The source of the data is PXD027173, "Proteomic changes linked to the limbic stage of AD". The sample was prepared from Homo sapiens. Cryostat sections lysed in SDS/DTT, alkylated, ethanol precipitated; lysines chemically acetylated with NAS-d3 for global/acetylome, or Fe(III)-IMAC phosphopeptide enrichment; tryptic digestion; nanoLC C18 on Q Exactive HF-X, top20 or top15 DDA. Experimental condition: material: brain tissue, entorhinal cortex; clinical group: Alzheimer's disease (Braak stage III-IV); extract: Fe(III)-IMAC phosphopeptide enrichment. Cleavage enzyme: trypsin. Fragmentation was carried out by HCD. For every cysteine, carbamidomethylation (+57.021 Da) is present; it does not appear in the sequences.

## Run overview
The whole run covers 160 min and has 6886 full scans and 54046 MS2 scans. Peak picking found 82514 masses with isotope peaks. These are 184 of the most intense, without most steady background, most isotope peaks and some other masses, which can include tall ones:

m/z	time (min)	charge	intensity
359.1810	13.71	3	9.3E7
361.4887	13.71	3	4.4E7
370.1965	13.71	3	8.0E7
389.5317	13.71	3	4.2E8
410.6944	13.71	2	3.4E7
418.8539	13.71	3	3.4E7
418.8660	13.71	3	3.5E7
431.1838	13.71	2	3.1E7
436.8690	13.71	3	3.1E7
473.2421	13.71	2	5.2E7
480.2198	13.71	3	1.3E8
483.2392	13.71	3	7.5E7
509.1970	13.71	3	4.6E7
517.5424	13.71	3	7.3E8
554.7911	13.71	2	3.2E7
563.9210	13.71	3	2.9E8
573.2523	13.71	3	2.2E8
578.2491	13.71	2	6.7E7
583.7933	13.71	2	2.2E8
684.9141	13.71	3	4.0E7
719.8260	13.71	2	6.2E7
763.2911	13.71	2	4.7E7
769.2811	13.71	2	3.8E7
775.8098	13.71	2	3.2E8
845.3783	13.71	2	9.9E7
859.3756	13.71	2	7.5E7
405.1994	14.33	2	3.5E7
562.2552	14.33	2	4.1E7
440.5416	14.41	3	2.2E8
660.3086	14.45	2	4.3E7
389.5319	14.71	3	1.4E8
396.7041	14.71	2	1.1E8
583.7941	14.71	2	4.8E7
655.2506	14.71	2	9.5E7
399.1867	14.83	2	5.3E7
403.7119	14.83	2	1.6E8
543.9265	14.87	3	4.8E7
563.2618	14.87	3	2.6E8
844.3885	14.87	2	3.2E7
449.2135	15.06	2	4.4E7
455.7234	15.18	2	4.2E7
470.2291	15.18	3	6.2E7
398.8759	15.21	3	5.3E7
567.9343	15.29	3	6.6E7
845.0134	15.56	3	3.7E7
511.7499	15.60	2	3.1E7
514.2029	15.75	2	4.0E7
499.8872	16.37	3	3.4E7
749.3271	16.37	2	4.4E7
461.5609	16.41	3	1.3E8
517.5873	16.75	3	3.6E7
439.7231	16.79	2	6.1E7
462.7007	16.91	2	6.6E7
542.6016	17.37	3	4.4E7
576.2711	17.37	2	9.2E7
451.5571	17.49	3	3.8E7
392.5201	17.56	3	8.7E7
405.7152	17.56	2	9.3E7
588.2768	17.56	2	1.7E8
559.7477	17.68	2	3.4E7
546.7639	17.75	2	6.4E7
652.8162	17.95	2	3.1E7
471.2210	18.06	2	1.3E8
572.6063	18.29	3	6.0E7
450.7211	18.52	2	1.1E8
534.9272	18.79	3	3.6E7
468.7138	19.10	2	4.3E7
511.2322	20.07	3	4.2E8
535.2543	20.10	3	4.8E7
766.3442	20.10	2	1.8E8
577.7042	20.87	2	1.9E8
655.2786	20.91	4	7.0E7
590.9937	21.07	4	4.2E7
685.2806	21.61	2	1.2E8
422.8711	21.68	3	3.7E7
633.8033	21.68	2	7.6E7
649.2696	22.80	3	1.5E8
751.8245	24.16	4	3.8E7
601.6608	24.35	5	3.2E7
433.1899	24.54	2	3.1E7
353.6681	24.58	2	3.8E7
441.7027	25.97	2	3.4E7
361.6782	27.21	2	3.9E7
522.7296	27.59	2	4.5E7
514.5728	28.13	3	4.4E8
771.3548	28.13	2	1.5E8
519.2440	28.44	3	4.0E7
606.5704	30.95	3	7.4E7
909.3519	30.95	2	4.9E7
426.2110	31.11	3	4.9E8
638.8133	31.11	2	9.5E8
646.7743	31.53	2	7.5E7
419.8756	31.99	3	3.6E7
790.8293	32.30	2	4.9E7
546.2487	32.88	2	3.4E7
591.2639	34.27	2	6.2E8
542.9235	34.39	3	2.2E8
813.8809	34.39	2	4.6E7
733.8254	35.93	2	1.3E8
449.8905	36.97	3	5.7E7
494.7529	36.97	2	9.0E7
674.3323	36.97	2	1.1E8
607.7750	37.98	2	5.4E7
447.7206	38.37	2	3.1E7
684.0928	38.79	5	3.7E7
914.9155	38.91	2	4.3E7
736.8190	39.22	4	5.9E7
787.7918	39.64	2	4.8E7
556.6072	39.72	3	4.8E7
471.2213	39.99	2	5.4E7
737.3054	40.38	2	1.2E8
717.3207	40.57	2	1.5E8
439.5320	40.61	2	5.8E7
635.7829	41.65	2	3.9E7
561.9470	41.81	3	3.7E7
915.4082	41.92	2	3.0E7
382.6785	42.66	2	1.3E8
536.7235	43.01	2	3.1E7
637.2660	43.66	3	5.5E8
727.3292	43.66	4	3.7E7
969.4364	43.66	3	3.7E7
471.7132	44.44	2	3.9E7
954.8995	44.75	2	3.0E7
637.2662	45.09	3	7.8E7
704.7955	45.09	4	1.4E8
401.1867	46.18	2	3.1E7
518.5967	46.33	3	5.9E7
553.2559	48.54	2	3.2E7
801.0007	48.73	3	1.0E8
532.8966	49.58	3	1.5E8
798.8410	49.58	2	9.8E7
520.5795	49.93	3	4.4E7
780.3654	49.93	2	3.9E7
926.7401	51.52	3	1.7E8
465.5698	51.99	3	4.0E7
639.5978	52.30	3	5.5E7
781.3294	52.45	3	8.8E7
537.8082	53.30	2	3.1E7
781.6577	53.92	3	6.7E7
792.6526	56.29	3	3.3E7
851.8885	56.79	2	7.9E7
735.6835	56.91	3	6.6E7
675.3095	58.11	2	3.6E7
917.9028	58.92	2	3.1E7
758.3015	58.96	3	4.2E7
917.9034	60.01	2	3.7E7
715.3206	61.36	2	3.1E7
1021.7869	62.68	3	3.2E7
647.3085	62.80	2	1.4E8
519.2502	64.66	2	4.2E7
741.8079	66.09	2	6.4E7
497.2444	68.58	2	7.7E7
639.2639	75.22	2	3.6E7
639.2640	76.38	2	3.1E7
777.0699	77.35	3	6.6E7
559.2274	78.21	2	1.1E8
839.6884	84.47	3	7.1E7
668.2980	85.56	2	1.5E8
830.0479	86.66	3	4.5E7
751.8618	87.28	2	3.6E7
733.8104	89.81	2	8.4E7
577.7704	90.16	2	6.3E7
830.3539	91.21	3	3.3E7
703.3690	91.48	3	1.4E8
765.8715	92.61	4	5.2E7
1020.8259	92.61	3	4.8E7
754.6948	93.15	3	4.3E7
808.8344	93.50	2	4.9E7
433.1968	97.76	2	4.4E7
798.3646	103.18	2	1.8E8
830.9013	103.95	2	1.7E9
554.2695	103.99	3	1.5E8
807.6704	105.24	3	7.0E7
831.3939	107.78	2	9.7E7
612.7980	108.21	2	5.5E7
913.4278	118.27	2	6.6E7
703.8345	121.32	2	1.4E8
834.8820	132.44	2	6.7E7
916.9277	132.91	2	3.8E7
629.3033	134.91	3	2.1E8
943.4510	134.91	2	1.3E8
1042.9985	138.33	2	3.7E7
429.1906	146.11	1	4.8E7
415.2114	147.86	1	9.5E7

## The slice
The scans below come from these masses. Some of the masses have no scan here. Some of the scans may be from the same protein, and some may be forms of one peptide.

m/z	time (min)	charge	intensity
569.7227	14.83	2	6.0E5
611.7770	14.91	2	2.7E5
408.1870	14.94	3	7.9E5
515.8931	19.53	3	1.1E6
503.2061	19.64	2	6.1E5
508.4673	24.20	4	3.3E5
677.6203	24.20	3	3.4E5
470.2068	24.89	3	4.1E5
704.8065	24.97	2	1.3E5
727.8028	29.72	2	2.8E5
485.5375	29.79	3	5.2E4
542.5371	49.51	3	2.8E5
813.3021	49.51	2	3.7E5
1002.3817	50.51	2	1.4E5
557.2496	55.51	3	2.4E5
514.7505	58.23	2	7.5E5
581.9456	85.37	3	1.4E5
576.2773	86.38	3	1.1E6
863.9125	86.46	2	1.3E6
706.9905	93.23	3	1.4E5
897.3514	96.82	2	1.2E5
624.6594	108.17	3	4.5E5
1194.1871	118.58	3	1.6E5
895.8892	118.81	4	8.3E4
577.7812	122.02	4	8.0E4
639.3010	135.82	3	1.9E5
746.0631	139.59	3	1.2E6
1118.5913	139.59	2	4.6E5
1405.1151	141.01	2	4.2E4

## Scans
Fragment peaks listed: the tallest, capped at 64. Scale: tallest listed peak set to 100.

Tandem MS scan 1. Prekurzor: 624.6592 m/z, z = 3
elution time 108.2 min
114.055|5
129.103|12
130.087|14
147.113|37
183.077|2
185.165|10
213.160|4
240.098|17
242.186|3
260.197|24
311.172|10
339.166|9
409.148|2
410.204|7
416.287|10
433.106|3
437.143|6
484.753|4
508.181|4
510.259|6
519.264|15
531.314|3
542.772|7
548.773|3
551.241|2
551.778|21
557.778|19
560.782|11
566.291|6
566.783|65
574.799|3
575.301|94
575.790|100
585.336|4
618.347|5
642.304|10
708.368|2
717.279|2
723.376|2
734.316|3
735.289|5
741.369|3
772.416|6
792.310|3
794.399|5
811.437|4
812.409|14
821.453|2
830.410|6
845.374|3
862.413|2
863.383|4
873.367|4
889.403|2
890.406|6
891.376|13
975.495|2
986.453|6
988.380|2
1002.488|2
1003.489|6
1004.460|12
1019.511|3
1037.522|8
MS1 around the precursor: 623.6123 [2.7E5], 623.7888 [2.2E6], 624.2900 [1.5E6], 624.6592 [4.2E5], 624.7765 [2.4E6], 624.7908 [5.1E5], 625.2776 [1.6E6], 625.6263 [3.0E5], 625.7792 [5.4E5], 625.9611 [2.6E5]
Potential peptides:
#1 LVSQEHLLLSS(+79.97)PEALR (confidence 35%)
#2 LVSQEHLLLS(+79.97)SPEALR (confidence 15%)
#3 anything else (confidence 50%)
Marked peaks (top candidate):
185.17,a2
213.16,b2
339.17,b6-NH3^2
585.34,y5
708.37,b13-H3PO4^2
734.32,y6-H2O
830.41,y14^2

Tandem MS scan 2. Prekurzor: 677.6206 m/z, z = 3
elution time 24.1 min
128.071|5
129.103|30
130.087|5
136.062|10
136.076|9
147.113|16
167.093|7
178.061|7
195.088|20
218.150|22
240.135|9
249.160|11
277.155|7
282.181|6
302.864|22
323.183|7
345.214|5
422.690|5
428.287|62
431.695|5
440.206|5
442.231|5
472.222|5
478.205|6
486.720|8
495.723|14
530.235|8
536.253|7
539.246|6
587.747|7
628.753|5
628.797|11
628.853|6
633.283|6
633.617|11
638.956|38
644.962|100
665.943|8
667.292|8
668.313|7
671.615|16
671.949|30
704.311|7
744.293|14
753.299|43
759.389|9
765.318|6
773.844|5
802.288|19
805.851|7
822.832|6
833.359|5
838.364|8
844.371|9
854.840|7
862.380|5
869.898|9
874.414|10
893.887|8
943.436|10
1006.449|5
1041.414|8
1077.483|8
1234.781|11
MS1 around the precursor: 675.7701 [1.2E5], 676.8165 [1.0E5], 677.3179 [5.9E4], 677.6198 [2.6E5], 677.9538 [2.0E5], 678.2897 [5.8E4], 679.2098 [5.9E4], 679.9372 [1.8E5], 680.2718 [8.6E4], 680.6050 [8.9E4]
Potential peptides:
#1 GHKHEDGTQS(+79.97)DSEDPLAK (confidence 99%)
Marked peaks:
129.10,y1-H2O
130.09,y1-NH3
147.11,y1
167.09,a2
195.09,b2
218.15,y2
282.18,internal-PLA
323.18,b3
422.69,b8-H2O^2
428.29,y4
431.70,b8^2
442.23,b4-H2O
472.22,y9-H3PO4^2
486.72,b9-H2O^2
495.72,b9^2
530.24,b10-H3PO4^2
536.25,y10-H3PO4^2
587.75,b11-H3PO4^2
644.96,precursor-H3PO4^3
671.62,precursor-H2O^3
671.95,precursor-NH3^3
704.31,b6
753.30,b14-H3PO4^2
759.39,y7
802.29,b14^2
805.85,y15-H3PO4^2
844.37,b8-H2O
854.84,y15^2
862.38,b8
869.90,y16-H3PO4^2
874.41,y8
893.89,b17-H3PO4^2
943.44,y9-H3PO4
1041.41,y9

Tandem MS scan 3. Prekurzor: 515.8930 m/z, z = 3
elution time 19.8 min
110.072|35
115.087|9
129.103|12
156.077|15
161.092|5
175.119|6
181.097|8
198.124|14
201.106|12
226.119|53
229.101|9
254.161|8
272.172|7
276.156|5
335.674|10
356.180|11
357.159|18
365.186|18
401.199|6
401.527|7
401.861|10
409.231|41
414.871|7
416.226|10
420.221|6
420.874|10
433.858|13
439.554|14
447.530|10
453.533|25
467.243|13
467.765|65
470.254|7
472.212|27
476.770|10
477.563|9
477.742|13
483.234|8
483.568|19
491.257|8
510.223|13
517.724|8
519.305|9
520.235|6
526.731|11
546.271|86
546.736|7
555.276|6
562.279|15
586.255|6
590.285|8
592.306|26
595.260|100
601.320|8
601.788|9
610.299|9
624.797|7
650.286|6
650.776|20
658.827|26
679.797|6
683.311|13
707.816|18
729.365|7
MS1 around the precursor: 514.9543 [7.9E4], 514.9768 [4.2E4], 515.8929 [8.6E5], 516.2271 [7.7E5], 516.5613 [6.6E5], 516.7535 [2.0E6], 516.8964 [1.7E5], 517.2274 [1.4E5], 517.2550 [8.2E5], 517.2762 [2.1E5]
Potential peptides:
#1 MPQPSSGRES(+79.97)PRH (confidence 95%)
Marked peaks:
110.07,imm(H)
156.08,y1
198.12,internal-PQ-CO
201.11,a2
226.12,internal-PQ
229.10,b2
254.16,internal-PR
357.16,b3
409.23,y3
472.21,y12^3
483.23,precursor-H3PO4^3
510.22,precursor-NH3^3
520.24,b10-H3PO4^2
546.27,y10-H3PO4^2
546.74,y9^2
586.26,y10-H2O^2
595.26,y10^2
610.30,y11-H3PO4^2
650.29,y11-H2O^2
650.78,y11-NH3^2
658.83,y12-H3PO4^2
707.82,y12^2

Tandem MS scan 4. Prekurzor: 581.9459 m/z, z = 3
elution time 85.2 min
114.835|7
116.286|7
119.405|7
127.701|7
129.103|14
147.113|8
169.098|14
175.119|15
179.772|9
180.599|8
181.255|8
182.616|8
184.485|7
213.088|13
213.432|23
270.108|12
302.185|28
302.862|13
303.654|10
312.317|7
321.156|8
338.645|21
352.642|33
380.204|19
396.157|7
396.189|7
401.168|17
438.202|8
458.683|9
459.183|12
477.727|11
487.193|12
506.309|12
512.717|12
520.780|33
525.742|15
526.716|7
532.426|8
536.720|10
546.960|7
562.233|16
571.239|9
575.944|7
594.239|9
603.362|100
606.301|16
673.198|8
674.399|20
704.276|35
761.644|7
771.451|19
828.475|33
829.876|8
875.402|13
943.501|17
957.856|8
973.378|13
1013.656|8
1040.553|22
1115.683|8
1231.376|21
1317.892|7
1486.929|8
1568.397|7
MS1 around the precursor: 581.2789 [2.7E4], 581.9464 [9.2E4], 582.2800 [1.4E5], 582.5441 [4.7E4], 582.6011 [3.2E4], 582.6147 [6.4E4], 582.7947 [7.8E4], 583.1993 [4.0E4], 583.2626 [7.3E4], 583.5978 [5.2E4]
Potential peptides:
#1 PGRS(+79.97)PEPDGPAPAFLR (confidence 99%)
Marked peaks:
169.10,internal-PA
175.12,y1
213.09,internal-PD
270.11,internal-PDG
302.19,y5^2
303.65,b6-H3PO4^2
352.64,b6^2
380.20,b4-H3PO4
401.17,b7^2
438.20,b9-H3PO4^2
458.68,b8^2
487.19,b9^2
506.31,y4
520.78,y10^2
526.72,b10-H2O^2
562.23,b11-H2O^2
571.24,b11^2
575.94,precursor-H2O^3
603.36,y5
606.30,b6-H3PO4
674.40,y6
704.28,b6
771.45,y7
828.48,y8
875.40,b9-H3PO4
943.50,y9
973.38,b9
1040.55,y10

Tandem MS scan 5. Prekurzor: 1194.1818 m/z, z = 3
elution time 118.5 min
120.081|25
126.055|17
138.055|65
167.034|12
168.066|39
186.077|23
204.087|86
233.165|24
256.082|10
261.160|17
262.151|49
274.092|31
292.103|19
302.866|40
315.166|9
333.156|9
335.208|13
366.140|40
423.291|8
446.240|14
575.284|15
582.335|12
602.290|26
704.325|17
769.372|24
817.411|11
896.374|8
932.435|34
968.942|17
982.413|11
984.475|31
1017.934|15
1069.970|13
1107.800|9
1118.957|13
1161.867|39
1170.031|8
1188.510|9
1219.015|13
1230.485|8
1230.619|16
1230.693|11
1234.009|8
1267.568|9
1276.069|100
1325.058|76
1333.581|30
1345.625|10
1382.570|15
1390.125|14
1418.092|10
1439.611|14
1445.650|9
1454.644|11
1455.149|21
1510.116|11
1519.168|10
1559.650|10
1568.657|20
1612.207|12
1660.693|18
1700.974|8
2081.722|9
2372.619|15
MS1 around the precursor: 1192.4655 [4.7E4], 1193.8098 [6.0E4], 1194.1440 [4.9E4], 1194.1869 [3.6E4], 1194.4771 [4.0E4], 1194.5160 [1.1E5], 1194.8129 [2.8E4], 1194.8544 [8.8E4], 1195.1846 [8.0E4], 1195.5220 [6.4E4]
Potential peptides:
#1 LFGQEELDPDSLSDAS(+79.97)GSDGGRGPEPGVEPQDSR (confidence 50%)
#2 LFGQEELDPDSLSDASGS(+79.97)DGGRGPEPGVEPQDSR (confidence 40%)
Marked peaks (top candidate):
120.08,imm(F)
233.17,a2
261.16,b2
262.15,y2
333.16,internal-FGQ
446.24,b4
575.28,b5
602.29,y5
704.33,b6
769.37,y15^2
817.41,b7
932.44,b8
968.94,y20-H3PO4^2
982.41,y19^2
984.48,y9
1017.93,y20^2
1069.97,y22-H3PO4^2
1118.96,y22^2
1170.03,y24-H3PO4^2
1188.51,precursor-NH3^3
1219.02,y24^2
1276.07,y26-H3PO4^2
1325.06,y26^2
1333.58,y27-H3PO4^2
1382.57,y27^2
1390.13,y28-H3PO4^2
1454.64,y29-H3PO4^2
1455.15,y29-H3PO4^2 iso1
1519.17,y30-H3PO4^2
1559.65,y30-NH3^2
1660.69,y32^2

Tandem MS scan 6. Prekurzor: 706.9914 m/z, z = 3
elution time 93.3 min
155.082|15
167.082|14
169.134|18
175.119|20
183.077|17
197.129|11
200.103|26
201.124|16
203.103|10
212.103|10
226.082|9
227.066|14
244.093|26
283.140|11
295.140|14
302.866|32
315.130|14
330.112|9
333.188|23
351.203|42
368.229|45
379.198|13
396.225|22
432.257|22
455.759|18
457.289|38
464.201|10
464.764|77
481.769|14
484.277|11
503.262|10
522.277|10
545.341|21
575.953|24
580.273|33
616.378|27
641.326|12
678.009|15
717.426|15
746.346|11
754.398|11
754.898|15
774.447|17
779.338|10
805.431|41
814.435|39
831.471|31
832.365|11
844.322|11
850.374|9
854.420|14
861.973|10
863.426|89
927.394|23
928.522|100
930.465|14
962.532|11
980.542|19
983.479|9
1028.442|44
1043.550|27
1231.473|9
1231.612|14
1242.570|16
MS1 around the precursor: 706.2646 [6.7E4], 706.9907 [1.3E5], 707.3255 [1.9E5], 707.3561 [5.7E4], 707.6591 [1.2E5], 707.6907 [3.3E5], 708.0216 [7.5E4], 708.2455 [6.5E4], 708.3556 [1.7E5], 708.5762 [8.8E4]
Potential peptides:
#1 EMS(+79.97)PSPPAAQDPGGTALVSAR (confidence 60%)
#2 EMSPS(+79.97)PPAAQDPGGTALVSAR (confidence 40%)
Marked peaks (top candidate):
175.12,y1
212.10,internal-PGG
315.13,internal-AQD
330.11,b3-H3PO4
333.19,y3
379.20,internal-PSPP
432.26,y4
455.76,y10-H2O^2
464.76,y10^2
522.28,y11^2
545.34,y5
580.27,internal-PPAAQD
616.38,y6
717.43,y7
754.40,y16^2
754.90,y16^2 iso1
774.45,y8
779.34,b8-H3PO4
814.44,y9-NH3
831.47,y9
850.37,b9-H3PO4
928.52,y10
1043.55,y11

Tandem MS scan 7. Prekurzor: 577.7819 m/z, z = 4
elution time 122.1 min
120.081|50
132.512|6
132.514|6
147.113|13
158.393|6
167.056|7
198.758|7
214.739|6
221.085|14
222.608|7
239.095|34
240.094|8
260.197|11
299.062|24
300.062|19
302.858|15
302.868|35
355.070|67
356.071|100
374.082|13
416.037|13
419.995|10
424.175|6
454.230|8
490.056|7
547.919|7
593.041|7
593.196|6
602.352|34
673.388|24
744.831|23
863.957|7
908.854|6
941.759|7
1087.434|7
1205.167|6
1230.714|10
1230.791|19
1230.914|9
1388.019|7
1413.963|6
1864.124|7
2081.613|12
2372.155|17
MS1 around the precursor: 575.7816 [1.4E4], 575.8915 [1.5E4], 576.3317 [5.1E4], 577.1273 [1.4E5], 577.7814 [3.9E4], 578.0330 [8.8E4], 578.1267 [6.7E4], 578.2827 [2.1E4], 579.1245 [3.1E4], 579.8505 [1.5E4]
Potential peptides:
#1 STS(+79.97)PGKYPHPGLADFADNLIK (confidence 40%)
#2 STSPGKY(+79.97)PHPGLADFADNLIK (confidence 25%)
#3 S(+79.97)TSPGKYPHPGLADFADNLIK (confidence 15%)
#4 ST(+79.97)SPGKYPHPGLADFADNLIK (confidence 5%)
Marked peaks (top candidate):
120.08,imm(F)
147.11,y1
260.20,y2
454.23,internal-PGLAD
602.35,y5
673.39,y6
744.83,b14^2

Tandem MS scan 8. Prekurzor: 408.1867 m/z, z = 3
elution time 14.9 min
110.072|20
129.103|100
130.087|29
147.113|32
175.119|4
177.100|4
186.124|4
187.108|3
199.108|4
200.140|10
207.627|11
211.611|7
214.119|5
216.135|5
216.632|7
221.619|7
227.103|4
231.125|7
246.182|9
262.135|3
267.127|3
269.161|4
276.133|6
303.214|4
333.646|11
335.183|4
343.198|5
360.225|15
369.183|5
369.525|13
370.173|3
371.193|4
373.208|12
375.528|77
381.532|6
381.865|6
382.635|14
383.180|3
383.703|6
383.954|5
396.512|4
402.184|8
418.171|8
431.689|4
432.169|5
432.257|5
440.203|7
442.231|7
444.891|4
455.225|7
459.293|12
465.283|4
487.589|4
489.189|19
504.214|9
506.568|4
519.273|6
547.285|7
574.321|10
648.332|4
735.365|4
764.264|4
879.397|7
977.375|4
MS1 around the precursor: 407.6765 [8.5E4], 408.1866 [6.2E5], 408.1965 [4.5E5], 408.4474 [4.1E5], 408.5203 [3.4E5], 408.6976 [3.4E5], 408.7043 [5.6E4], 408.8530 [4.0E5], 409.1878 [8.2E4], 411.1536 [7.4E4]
Potential peptides:
#1 SKHS(+79.97)EDVNVK (confidence 99%)
Marked peaks:
110.07,imm(H)
129.10,y1-H2O
130.09,y1-NH3
147.11,y1
177.10,b3^2
186.12,internal-VN-CO
199.11,b2-NH3
211.61,b4-H3PO4^2
214.12,internal-VN
216.14,b2
246.18,y2
276.13,b5-H3PO4^2
333.65,b6-H3PO4^2
335.18,b3-H2O
343.20,y3-NH3
360.23,y3
375.53,precursor-H3PO4^3
382.64,b6^2
383.18,b7-H3PO4^2
402.18,precursor-H2O^3
432.17,b7^2
440.20,b8-H3PO4^2
455.23,y8-H3PO4^2
459.29,y4
489.19,b8^2
504.21,y8^2
519.27,y9-H3PO4^2
574.32,y5
764.26,b6
879.40,b8-H3PO4
977.38,b8

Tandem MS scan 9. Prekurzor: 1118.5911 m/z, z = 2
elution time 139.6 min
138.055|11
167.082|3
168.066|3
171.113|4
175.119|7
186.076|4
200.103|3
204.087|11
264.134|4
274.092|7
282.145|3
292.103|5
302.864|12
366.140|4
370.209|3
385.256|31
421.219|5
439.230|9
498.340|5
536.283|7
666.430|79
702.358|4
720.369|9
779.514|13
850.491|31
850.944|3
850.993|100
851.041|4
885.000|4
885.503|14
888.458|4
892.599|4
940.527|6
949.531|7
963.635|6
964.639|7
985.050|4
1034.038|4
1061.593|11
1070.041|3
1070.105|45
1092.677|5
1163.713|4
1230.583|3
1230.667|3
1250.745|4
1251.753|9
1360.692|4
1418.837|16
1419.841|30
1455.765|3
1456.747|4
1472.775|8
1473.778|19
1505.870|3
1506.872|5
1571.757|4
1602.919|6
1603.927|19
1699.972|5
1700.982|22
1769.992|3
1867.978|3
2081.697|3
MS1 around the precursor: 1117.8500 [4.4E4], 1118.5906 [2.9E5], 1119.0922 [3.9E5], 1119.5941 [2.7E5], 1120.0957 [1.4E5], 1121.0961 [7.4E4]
Potential peptides:
#1 VAAQS(+79.97)PPSPASAEALLPALPLR (confidence 99%)
Marked peaks:
171.11,b2
175.12,y1
264.13,internal-PPS-H2O
282.15,internal-PPS
370.21,b4
385.26,y3
439.23,b5-H3PO4
498.34,y4
536.28,b6-H3PO4
666.43,y6
720.37,b8-H3PO4
779.51,y7
850.49,y17^2
885.00,y18-H3PO4^2
888.46,b10-H3PO4
892.60,y8
963.64,y9
964.64,y9 iso1
1092.68,y10
1163.71,y11
1250.75,y12
1418.84,y14
1472.78,b16-H3PO4
1505.87,y15
1506.87,y15 iso1
1602.92,y16
1699.97,y17

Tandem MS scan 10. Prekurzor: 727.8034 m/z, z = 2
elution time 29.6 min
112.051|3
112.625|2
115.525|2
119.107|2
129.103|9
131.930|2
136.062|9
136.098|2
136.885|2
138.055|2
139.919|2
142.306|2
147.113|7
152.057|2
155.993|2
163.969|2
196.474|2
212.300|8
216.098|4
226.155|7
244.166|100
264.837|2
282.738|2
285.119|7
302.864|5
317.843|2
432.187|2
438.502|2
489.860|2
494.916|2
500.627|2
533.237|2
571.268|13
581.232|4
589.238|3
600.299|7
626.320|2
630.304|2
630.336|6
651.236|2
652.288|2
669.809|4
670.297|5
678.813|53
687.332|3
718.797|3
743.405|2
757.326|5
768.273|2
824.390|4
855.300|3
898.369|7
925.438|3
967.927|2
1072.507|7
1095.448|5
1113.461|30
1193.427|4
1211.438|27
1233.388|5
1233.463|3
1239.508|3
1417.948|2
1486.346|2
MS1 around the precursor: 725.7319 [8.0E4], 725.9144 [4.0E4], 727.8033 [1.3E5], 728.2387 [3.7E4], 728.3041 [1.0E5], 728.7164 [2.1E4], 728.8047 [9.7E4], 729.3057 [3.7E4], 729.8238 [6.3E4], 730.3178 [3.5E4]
Potential peptides:
#1 SQS(+79.97)FTHSPSGDPK (confidence 99%)
Marked peaks:
129.10,y1-H2O
147.11,y1
216.10,b2
226.16,y2-H2O
244.17,y2
285.12,b3-H3PO4
432.19,b4-H3PO4
533.24,b5-H3PO4
571.27,y11-H3PO4^2
600.30,y6
670.30,b6-H3PO4
678.81,precursor-H3PO4^2
687.33,y7
718.80,precursor-H2O^2
757.33,b7-H3PO4
768.27,b6
824.39,y8
855.30,b7
925.44,y9
1072.51,y10
1113.46,b11-H3PO4
1193.43,b11-H2O
1211.44,b11
1239.51,y11

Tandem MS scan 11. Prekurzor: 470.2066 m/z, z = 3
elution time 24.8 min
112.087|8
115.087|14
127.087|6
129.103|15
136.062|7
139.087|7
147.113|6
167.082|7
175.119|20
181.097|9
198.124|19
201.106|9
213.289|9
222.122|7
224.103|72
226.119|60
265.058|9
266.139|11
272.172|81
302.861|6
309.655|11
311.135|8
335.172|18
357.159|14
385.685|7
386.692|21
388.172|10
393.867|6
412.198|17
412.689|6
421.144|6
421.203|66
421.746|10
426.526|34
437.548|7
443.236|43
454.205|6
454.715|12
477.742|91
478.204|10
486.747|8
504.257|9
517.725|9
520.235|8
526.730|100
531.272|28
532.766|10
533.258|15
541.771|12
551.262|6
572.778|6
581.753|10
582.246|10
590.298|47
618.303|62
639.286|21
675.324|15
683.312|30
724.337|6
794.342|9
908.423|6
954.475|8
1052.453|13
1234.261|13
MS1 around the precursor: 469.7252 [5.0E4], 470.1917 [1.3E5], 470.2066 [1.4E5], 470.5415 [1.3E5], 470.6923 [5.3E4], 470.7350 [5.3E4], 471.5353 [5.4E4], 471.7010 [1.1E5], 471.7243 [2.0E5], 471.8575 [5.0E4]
Compared with scan 3, the neutral mass is about 137.06 Da lighter. The peaks in common include scan 3's b3. Moved by the same mass, divided by the ion's charge: scan 3's y3 to 272.17 (y2 here), y9^2 to 478.20 (y8^2 here), y10^2 to 526.73 (y9^2 here), y12^2 to 639.29 (y11^2 here), y12^3 to 426.53 (y11^3 here).
Potential peptides:
#1 MPQPSSGRES(+79.97)PR (confidence 85%)
#2 MPQPS(+79.97)SGRESPR (confidence 10%)
#3 MPQPSS(+79.97)GRESPR (confidence 5%)
Marked peaks (top candidate):
112.09,imm(R-NH3)
175.12,y1
198.12,internal-PQ-CO
201.11,a2
226.12,internal-PQ
265.06,internal-S(+79.97)P
272.17,y2
357.16,b3
412.20,b8-H2O^2
412.69,b8-NH3^2
421.20,b8^2
426.53,y11^3
437.55,precursor-H3PO4^3
477.74,y9-H3PO4^2
478.20,y8^2
517.73,y9-H2O^2
520.24,b10-H3PO4^2
526.73,y9^2
541.77,y10-H3PO4^2
581.75,y10-H2O^2
582.25,y10-NH3^2
590.30,y11-H3PO4^2
639.29,y11^2
954.48,y9-H3PO4
1052.45,y9

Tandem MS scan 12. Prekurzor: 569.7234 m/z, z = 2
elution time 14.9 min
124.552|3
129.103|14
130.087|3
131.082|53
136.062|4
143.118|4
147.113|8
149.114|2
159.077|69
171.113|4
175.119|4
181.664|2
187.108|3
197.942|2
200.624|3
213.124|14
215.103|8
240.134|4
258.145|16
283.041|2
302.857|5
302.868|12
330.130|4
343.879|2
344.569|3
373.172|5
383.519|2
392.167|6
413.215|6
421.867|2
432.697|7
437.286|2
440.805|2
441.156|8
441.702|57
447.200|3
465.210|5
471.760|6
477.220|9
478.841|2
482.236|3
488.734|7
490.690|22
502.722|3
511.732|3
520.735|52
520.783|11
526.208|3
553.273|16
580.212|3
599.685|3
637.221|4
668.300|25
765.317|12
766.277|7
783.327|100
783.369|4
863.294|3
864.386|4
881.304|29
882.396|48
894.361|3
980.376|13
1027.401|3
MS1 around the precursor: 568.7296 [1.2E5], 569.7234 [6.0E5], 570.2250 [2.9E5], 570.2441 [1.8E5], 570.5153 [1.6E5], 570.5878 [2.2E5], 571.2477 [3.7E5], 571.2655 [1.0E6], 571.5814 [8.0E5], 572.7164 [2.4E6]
Potential peptides:
#1 SAVDDAS(+79.97)HEK (confidence 99%)
Marked peaks:
129.10,y1-H2O
130.09,y1-NH3
131.08,a2
143.12,internal-AV-CO
147.11,y1
159.08,b2
171.11,internal-AV
187.11,internal-VD-CO
215.10,internal-VD
240.13,b3-H2O
258.15,b3
330.13,internal-VDD
373.17,b4
392.17,y7-H3PO4^2
413.22,y3
441.16,y7^2
441.70,y8-H3PO4^2
477.22,y9-H3PO4^2
482.24,y4-H3PO4
490.69,y8^2
520.74,precursor-H3PO4^2
526.21,y9^2
553.27,y5-H3PO4
580.21,y4
668.30,y6-H3PO4
765.32,b8-H3PO4
766.28,y6
783.33,y7-H3PO4
863.29,b8
881.30,y7
882.40,y8-H3PO4
894.36,b9-H3PO4
980.38,y8

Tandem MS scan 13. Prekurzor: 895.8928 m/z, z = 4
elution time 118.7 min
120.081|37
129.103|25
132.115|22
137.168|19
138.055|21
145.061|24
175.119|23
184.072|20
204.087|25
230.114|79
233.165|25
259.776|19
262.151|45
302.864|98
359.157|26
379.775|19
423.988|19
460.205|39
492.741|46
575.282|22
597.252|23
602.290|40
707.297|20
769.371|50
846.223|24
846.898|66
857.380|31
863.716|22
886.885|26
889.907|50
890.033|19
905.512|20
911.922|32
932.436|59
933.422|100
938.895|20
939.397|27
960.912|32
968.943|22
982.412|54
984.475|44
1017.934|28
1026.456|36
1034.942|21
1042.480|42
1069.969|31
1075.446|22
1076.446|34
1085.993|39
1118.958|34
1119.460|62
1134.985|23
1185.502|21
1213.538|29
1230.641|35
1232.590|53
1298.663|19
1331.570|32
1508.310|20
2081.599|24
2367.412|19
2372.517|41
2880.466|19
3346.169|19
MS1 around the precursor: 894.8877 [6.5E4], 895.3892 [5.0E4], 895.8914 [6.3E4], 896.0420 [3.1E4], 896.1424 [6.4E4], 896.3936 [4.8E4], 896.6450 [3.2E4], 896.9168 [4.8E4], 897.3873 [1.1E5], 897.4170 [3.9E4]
Potential peptides:
#1 LFGQEELDPDSLSDASGS(+79.97)DGGRGPEPGVEPQDSR (confidence 90%)
Marked peaks:
120.08,imm(F)
175.12,y1
233.17,a2
262.15,y2
492.74,y9^2
575.28,b5
602.29,y5
769.37,y15^2
889.91,y18-H3PO4^2
932.44,b8
933.42,y19-H3PO4^2
938.90,y18^2
939.40,y18^2 iso1
968.94,y20-H3PO4^2
982.41,y19^2
984.48,y9
1017.93,y20^2
1026.46,y21-H3PO4^2
1069.97,y22-H3PO4^2
1075.45,y21^2
1118.96,y22^2
1119.46,y22^2 iso1
1213.54,b11-H2O

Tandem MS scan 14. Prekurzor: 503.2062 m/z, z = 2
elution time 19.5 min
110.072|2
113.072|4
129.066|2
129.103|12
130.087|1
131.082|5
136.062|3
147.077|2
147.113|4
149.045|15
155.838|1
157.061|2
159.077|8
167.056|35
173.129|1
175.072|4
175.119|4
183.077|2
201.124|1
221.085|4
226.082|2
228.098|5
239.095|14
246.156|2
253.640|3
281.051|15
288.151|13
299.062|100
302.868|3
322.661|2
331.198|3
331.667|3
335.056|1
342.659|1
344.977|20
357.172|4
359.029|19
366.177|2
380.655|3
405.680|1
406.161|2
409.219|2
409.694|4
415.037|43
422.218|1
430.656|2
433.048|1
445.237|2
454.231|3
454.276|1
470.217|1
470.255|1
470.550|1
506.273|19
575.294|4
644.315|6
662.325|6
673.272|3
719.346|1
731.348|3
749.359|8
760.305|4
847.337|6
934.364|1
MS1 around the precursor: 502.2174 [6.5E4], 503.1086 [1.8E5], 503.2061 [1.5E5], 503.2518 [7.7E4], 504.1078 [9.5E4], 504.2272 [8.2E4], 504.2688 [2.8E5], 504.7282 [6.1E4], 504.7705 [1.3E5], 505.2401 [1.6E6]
Potential peptides:
#1 ASSSS(+79.97)PYAR (confidence 99%)
Marked peaks:
131.08,a2
159.08,b2
175.12,y1
228.10,b3-H2O
246.16,y2
253.64,y4^2
288.15,y5-H3PO4^2
331.67,y6-H3PO4^2
380.66,y6^2
409.22,y3
506.27,y4
575.29,y5-H3PO4
662.33,y6-H3PO4
673.27,y5
749.36,y7-H3PO4
760.31,y6
847.34,y7
934.36,y8

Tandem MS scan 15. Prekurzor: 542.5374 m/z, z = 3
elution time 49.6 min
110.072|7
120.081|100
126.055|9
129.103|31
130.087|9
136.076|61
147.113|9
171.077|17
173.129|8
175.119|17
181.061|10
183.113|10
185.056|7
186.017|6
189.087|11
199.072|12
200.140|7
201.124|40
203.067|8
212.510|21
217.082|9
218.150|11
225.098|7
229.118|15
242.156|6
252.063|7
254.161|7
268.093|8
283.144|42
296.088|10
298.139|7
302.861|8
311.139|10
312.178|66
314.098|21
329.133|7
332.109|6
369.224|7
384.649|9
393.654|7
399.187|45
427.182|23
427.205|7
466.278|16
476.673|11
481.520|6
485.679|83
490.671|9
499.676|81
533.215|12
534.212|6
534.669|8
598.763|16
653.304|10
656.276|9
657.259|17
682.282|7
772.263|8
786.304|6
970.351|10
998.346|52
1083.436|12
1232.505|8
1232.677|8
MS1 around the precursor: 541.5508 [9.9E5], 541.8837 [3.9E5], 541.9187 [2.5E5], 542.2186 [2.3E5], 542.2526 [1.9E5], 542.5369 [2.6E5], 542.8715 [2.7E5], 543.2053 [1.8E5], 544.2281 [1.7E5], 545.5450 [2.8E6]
Potential peptides:
#1 ESDILS(+79.97)DEDDDHR (confidence 99%)
Marked peaks:
110.07,imm(H)
175.12,y1
189.09,a2
199.07,b2-H2O
217.08,b2
312.18,y2
314.10,b3-H2O
329.13,y5^2
332.11,b3
384.65,y6-H2O^2
393.65,y6^2
427.18,b4-H2O
427.21,y3
485.68,y8-H3PO4^2
534.67,y8^2
598.76,y10-H3PO4^2
656.28,y11-H3PO4^2
657.26,y5
786.30,y6
970.35,y8-H3PO4
1083.44,y9-H3PO4

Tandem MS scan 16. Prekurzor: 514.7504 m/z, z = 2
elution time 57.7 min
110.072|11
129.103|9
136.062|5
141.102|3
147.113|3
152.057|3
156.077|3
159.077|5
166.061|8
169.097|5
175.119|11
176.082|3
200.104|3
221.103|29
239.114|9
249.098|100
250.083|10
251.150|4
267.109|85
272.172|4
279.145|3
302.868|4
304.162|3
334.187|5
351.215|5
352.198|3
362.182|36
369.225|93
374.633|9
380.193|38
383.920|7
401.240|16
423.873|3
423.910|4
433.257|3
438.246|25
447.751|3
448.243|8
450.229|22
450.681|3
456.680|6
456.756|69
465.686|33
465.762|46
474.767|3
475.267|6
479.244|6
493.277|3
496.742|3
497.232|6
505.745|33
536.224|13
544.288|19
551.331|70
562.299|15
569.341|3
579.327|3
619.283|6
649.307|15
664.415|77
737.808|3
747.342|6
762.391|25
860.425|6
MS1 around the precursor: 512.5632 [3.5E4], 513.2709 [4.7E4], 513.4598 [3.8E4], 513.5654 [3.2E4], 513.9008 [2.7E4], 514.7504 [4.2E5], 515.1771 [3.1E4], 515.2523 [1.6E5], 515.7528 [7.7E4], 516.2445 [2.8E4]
Potential peptides:
#1 EHLLS(+79.97)PPR (confidence 99%)
Marked peaks:
110.07,imm(H)
175.12,y1
239.11,a2
249.10,b2-H2O
251.15,internal-HL
267.11,b2
272.17,y2
351.22,y3-H2O
352.20,a3
362.18,b3-H2O
369.23,y3
380.19,b3
401.24,y7-H3PO4^2
438.25,y4-H3PO4
450.23,y7^2
465.76,precursor-H3PO4^2
475.27,b4-H2O
493.28,b4
505.75,precursor-H2O^2
536.22,y4
551.33,y5-H3PO4
562.30,b5-H3PO4
649.31,y5
664.42,y6-H3PO4
762.39,y6

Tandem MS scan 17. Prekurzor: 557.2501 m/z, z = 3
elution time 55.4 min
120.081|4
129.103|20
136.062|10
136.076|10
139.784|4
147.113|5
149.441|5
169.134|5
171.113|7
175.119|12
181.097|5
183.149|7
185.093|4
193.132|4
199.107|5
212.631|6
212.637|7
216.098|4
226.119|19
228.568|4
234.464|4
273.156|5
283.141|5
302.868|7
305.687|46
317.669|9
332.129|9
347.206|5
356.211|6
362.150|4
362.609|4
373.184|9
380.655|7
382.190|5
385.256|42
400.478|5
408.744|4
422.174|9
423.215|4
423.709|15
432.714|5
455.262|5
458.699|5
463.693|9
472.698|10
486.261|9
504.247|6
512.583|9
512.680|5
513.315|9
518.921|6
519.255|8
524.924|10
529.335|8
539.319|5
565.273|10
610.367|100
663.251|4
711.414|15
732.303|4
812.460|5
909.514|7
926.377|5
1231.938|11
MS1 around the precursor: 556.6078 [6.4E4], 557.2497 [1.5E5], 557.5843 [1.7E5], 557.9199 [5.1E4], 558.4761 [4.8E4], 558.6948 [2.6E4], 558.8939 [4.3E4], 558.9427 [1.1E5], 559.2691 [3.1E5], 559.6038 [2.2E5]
Potential peptides:
#1 SGKS(+79.97)GPS(+79.97)PTTPQPLR (confidence 80%)
#2 S(+79.97)GKSGPS(+79.97)PTTPQPLR (confidence 10%)
#3 S(+79.97)GKS(+79.97)GPSPTTPQPLR (confidence 5%)
Marked peaks (top candidate):
171.11,internal-PT-CO
175.12,y1
181.10,internal-PT-H2O
193.13,y3^2
199.11,internal-PT
226.12,internal-PQ
273.16,b3
305.69,y5^2
332.13,b7-H3PO4^2
347.21,y6-H2O^2
356.21,y6^2
380.66,b8-H3PO4^2
385.26,y3
455.26,y8^2
513.32,y4
610.37,y5
663.25,b7-H3PO4
711.41,y6
812.46,y7
909.51,y8

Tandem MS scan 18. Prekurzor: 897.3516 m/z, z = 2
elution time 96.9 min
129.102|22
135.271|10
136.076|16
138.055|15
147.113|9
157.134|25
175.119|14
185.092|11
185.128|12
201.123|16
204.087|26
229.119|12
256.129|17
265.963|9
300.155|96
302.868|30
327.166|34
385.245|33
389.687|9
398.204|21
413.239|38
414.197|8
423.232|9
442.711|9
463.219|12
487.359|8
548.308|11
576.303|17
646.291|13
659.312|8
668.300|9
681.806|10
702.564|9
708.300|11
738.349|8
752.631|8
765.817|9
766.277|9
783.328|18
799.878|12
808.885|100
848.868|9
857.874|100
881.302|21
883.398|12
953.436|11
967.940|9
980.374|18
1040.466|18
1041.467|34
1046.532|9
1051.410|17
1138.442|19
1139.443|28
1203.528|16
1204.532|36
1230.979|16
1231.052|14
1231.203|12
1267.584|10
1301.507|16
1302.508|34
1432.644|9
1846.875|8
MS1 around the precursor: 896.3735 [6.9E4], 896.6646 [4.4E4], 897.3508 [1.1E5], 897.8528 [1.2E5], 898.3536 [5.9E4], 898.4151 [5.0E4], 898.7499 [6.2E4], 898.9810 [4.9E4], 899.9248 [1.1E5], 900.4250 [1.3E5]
Relative to scan 12, this peptide measures about 655.26 Da heavier. The peaks in common include scan 12's y1, y6, y7 and y8.
Potential peptides:
#1 ALDIY(+79.97)SAVDDAS(+79.97)HEK (confidence 75%)
#2 ALDIYS(+79.97)AVDDAS(+79.97)HEK (confidence 15%)
Marked peaks (top candidate):
129.10,y1-H2O
136.08,imm(Y)
147.11,y1
157.13,a2
185.13,b2
300.16,b3
385.25,a4
413.24,b4
668.30,y6-H3PO4
766.28,y6
783.33,y7-H3PO4
881.30,y7
953.44,y9-H3PO4
980.37,y8
1040.47,y10-H3PO4
1051.41,y9
1138.44,y10

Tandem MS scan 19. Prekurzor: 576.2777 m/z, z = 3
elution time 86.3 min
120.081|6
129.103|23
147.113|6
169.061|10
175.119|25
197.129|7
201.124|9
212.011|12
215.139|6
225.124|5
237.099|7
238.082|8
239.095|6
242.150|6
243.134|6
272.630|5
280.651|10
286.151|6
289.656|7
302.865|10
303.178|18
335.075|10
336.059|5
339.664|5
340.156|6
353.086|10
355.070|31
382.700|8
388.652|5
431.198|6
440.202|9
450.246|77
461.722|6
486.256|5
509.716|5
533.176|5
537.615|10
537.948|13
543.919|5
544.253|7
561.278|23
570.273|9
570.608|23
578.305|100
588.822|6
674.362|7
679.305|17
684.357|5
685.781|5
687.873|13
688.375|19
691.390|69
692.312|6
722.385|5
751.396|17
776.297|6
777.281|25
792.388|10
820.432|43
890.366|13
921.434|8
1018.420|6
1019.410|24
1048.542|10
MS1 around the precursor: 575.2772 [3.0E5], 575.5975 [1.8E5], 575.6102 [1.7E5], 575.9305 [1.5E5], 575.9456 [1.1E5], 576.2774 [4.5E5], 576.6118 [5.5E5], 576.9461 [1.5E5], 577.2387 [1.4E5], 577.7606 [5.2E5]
Potential peptides:
#1 QGS(+79.97)PTKDIEIQFQR (confidence 99%)
Marked peaks:
120.08,imm(F)
169.06,b2-NH3
175.12,y1
215.14,internal-IE-CO
225.12,internal-IE-H2O
242.15,internal-IQ
243.13,internal-IE
286.15,y2-NH3
289.66,y4^2
303.18,y2
335.08,b3-H2O
336.06,b3-NH3
353.09,b3
388.65,b7-H2O^2
450.25,y3
486.26,internal-KDIE
509.72,b9-H2O^2
533.18,b5-H2O
561.28,y4-NH3
570.27,precursor-H2O^3
578.31,y4
588.82,y9^2
674.36,y5-NH3
684.36,internal-PTKDIE
687.87,y11^2
688.38,y11^2 iso1
691.39,y5
722.39,y12-H3PO4^2
776.30,b7-H2O
777.28,b7-NH3
820.43,y6
890.37,b8-NH3
1018.42,b9-H2O
1019.41,b9-NH3
1048.54,y8

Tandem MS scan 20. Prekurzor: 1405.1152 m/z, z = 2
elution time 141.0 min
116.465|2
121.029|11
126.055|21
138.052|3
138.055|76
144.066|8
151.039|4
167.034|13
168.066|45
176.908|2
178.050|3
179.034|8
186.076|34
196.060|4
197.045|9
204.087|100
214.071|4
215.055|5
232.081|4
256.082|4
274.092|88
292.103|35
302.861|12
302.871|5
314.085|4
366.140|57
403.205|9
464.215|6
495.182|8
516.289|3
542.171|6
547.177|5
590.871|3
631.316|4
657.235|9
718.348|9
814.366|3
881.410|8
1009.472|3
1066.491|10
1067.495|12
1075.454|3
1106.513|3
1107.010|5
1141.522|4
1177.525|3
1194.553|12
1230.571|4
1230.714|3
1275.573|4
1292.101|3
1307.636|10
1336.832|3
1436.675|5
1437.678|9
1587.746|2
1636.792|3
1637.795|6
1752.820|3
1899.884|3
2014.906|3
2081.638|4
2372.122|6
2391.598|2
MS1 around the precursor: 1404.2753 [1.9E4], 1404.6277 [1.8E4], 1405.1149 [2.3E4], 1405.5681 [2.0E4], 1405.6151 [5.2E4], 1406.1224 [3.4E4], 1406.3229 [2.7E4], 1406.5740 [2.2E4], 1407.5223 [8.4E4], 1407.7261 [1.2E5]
Potential peptides:
#1 (+42.01)-S(+79.97)STLSPTDFDSLEIQGQYSDINNR (confidence 70%)
#2 (+42.01)-SSTLS(+79.97)PTDFDSLEIQGQYSDINNR (confidence 15%)
#3 anything else (confidence 15%)
Marked peaks (top candidate):
403.21,y3
516.29,y4
631.32,y5
718.35,y6
881.41,y7
1009.47,y8
1066.49,y9
1067.50,y9 iso1
1075.45,b10-H3PO4
1106.51,y19^2
1107.01,y19^2 iso1
1141.52,y20-NH3^2
1177.53,y10-NH3
1194.55,y10
1275.57,b12-H3PO4
1292.10,y23-NH3^2
1307.64,y11
1436.68,y12
1636.79,y14
1637.80,y14 iso1

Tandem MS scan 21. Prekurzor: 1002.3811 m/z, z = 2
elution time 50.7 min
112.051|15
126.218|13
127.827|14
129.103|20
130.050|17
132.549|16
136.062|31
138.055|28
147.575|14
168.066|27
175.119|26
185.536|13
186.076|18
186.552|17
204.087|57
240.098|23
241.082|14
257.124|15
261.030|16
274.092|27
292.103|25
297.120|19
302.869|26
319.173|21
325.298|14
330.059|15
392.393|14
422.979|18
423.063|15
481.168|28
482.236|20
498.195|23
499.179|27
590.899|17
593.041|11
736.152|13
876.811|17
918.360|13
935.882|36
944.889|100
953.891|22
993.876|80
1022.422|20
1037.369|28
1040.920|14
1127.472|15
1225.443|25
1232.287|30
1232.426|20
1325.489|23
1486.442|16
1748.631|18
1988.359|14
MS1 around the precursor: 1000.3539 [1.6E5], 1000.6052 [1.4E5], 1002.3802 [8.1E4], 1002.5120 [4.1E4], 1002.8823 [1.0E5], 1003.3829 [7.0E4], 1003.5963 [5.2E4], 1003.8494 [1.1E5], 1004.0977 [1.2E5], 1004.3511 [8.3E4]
Potential peptides:
#1 QQGSDYTSTS(+79.97)EEEYGSR (confidence 30%)
#2 QQGSDYTS(+79.97)TSEEEYGSR (confidence 25%)
#3 QQGSDYTST(+79.97)SEEEYGSR (confidence 20%)
#4 QQGSDYT(+79.97)STSEEEYGSR (confidence 10%)
Marked peaks (top candidate):
175.12,y1
240.10,b2-NH3
257.12,b2
297.12,b3-NH3
319.17,y3
482.24,y4
498.20,b5-H2O
499.18,b5-NH3
1325.49,y11

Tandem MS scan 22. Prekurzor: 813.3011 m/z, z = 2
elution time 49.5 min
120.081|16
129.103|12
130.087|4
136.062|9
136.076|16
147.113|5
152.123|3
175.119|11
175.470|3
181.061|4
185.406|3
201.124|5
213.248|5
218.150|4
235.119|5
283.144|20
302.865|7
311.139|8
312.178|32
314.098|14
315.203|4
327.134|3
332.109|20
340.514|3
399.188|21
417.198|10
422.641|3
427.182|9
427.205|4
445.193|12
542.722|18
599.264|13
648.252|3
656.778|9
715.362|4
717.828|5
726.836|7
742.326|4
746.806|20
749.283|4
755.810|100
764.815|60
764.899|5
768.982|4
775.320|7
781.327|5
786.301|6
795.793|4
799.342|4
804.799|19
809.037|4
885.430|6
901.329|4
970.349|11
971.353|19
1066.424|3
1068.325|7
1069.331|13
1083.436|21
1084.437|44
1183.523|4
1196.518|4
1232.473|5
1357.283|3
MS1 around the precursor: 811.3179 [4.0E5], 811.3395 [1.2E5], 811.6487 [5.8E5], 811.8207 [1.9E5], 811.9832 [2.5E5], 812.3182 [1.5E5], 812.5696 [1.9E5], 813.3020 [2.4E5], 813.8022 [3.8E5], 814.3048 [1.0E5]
The same neutral mass as scan 15, in a different charge state and at about the same time. The peaks in common include that scan's b3, y1, y2, y3 and y6.
Potential peptides:
#1 ESDILS(+79.97)DEDDDHR (confidence 99%)
Marked peaks:
175.12,y1
312.18,y2
314.10,b3-H2O
332.11,b3
417.20,a4
427.18,b4-H2O
427.21,y3
445.19,b4
742.33,b7-H3PO4
786.30,y6
901.33,y7
970.35,y8-H3PO4
1068.33,y8
1083.44,y9-H3PO4
1196.52,y10-H3PO4

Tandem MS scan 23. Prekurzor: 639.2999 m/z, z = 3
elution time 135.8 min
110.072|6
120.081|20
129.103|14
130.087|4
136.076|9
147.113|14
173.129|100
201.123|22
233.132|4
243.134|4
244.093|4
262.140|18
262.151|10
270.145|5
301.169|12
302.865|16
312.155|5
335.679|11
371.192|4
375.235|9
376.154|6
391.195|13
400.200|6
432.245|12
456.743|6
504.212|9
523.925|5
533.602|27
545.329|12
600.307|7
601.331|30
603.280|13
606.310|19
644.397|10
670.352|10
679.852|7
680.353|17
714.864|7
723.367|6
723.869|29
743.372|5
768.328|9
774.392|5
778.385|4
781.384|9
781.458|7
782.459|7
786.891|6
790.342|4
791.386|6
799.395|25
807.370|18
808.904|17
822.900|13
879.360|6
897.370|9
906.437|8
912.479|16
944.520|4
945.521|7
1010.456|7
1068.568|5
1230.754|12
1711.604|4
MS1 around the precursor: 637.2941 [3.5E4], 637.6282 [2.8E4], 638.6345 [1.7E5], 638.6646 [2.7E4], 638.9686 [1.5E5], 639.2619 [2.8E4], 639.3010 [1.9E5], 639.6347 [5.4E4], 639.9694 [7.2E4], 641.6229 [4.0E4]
Potential peptides:
#1 M(+15.99)IDQVFGVLES(+79.97)PELSR (confidence 99%)
Marked peaks:
120.08,imm(F)
233.13,a2
262.15,y2
301.17,y5^2
312.16,b3-CH4SO
335.68,y6-H3PO4^2
375.24,y3
376.15,b3
400.20,y7-H3PO4^2
456.74,y8-H3PO4^2
504.21,b4
601.33,y5
603.28,b5
670.35,y6-H3PO4
743.37,b7-CH4SO
768.33,y6
790.34,b7-NH3
799.40,y7-H3PO4
807.37,b7
879.36,y7-H2O
897.37,y7
906.44,b8
912.48,y8-H3PO4
1010.46,y8
1068.57,y10-H3PO4

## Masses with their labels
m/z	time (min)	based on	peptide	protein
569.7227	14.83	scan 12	SAVDDAS(+79.97)HEK	CARTPT
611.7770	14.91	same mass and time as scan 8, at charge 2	SKHS(+79.97)EDVNVK	SLC16A7
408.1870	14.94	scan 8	SKHS(+79.97)EDVNVK	SLC16A7
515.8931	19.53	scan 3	MPQPSSGRES(+79.97)PRH	NDUFV3
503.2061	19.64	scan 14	ASSSS(+79.97)PYAR	CACNG4
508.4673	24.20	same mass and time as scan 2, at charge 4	GHKHEDGTQS(+79.97)DSEDPLAK	CEP170B
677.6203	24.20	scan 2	GHKHEDGTQS(+79.97)DSEDPLAK	CEP170B
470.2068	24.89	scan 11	MPQPSSGRES(+79.97)PR (site uncertain)	NDUFV3
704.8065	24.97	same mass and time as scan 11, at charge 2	MPQPSSGRES(+79.97)PR (site uncertain)	NDUFV3
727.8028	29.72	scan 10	SQS(+79.97)FTHSPSGDPK	CEP170B
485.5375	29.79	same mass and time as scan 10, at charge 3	SQS(+79.97)FTHSPSGDPK	CEP170B
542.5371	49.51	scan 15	ESDILS(+79.97)DEDDDHR	TIAM2
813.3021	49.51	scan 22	ESDILS(+79.97)DEDDDHR	TIAM2
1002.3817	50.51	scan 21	QQGSDYTSTS(+79.97)EEEYGSR (site uncertain)	CEP170B
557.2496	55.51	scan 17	SGKS(+79.97)GPS(+79.97)PTTPQPLR (site uncertain)	CEP170B
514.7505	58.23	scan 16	EHLLS(+79.97)PPR	SHISA7
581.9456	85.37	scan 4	PGRS(+79.97)PEPDGPAPAFLR	CEP170B
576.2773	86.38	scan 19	QGS(+79.97)PTKDIEIQFQR	TIAM2
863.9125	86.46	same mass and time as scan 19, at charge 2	QGS(+79.97)PTKDIEIQFQR	TIAM2
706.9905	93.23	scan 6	EMS(+79.97)PSPPAAQDPGGTALVSAR (site uncertain)	CEP170B
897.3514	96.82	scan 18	ALDIY(+79.97)SAVDDAS(+79.97)HEK (site uncertain)	CARTPT
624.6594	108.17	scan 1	LVSQEHLLLSS(+79.97)PEALR (only a guess)	SHISA7, if the peptide is right
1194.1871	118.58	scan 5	LFGQEELDPDSLSDAS(+79.97)GSDGGRGPEPGVEPQDSR (site uncertain)	CEP170B
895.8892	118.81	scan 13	LFGQEELDPDSLSDASGS(+79.97)DGGRGPEPGVEPQDSR	CEP170B
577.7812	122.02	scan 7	STS(+79.97)PGKYPHPGLADFADNLIK (site uncertain)	TIAM2
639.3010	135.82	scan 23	M(+15.99)IDQVFGVLES(+79.97)PELSR	CEP170B
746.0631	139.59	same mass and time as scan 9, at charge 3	VAAQS(+79.97)PPSPASAEALLPALPLR	CEP170B
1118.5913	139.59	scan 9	VAAQS(+79.97)PPSPASAEALLPALPLR	CEP170B
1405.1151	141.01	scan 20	(+42.01)-S(+79.97)STLSPTDFDSLEIQGQYSDINNR (site uncertain)	SPTBN2

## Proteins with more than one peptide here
- Scans 2, 4, 5, 6, 9, 10, 13, 17, 21 and 23: 9 peptides of Centrosomal protein of 170 kDa protein B (CEP170B, Q9Y4F5). These scans cover residues 351-368, 419-431, 587-602, 736-769, 850-865, 966-980, 984-1004, 1252-1268 and 1541-1562 of its 1589 residues.
- Scans 3 and 11: 2 peptides of NADH dehydrogenase [ubiquinone] flavoprotein 3, mitochondrial (NDUFV3, P56181). These scans cover residues 96-108 of its 108 residues.
- Scans 7, 15, 19 and 22: 3 peptides of Rho guanine nucleotide exchange factor TIAM2 (TIAM2, Q8IVF5). These scans cover residues 1543-1576 and 1581-1594 of its 1701 residues.
- Scans 12 and 18: 2 peptides of Cocaine- and amphetamine-regulated transcript protein (CARTPT, Q16568). These scans cover residues 37-51 of its 116 residues.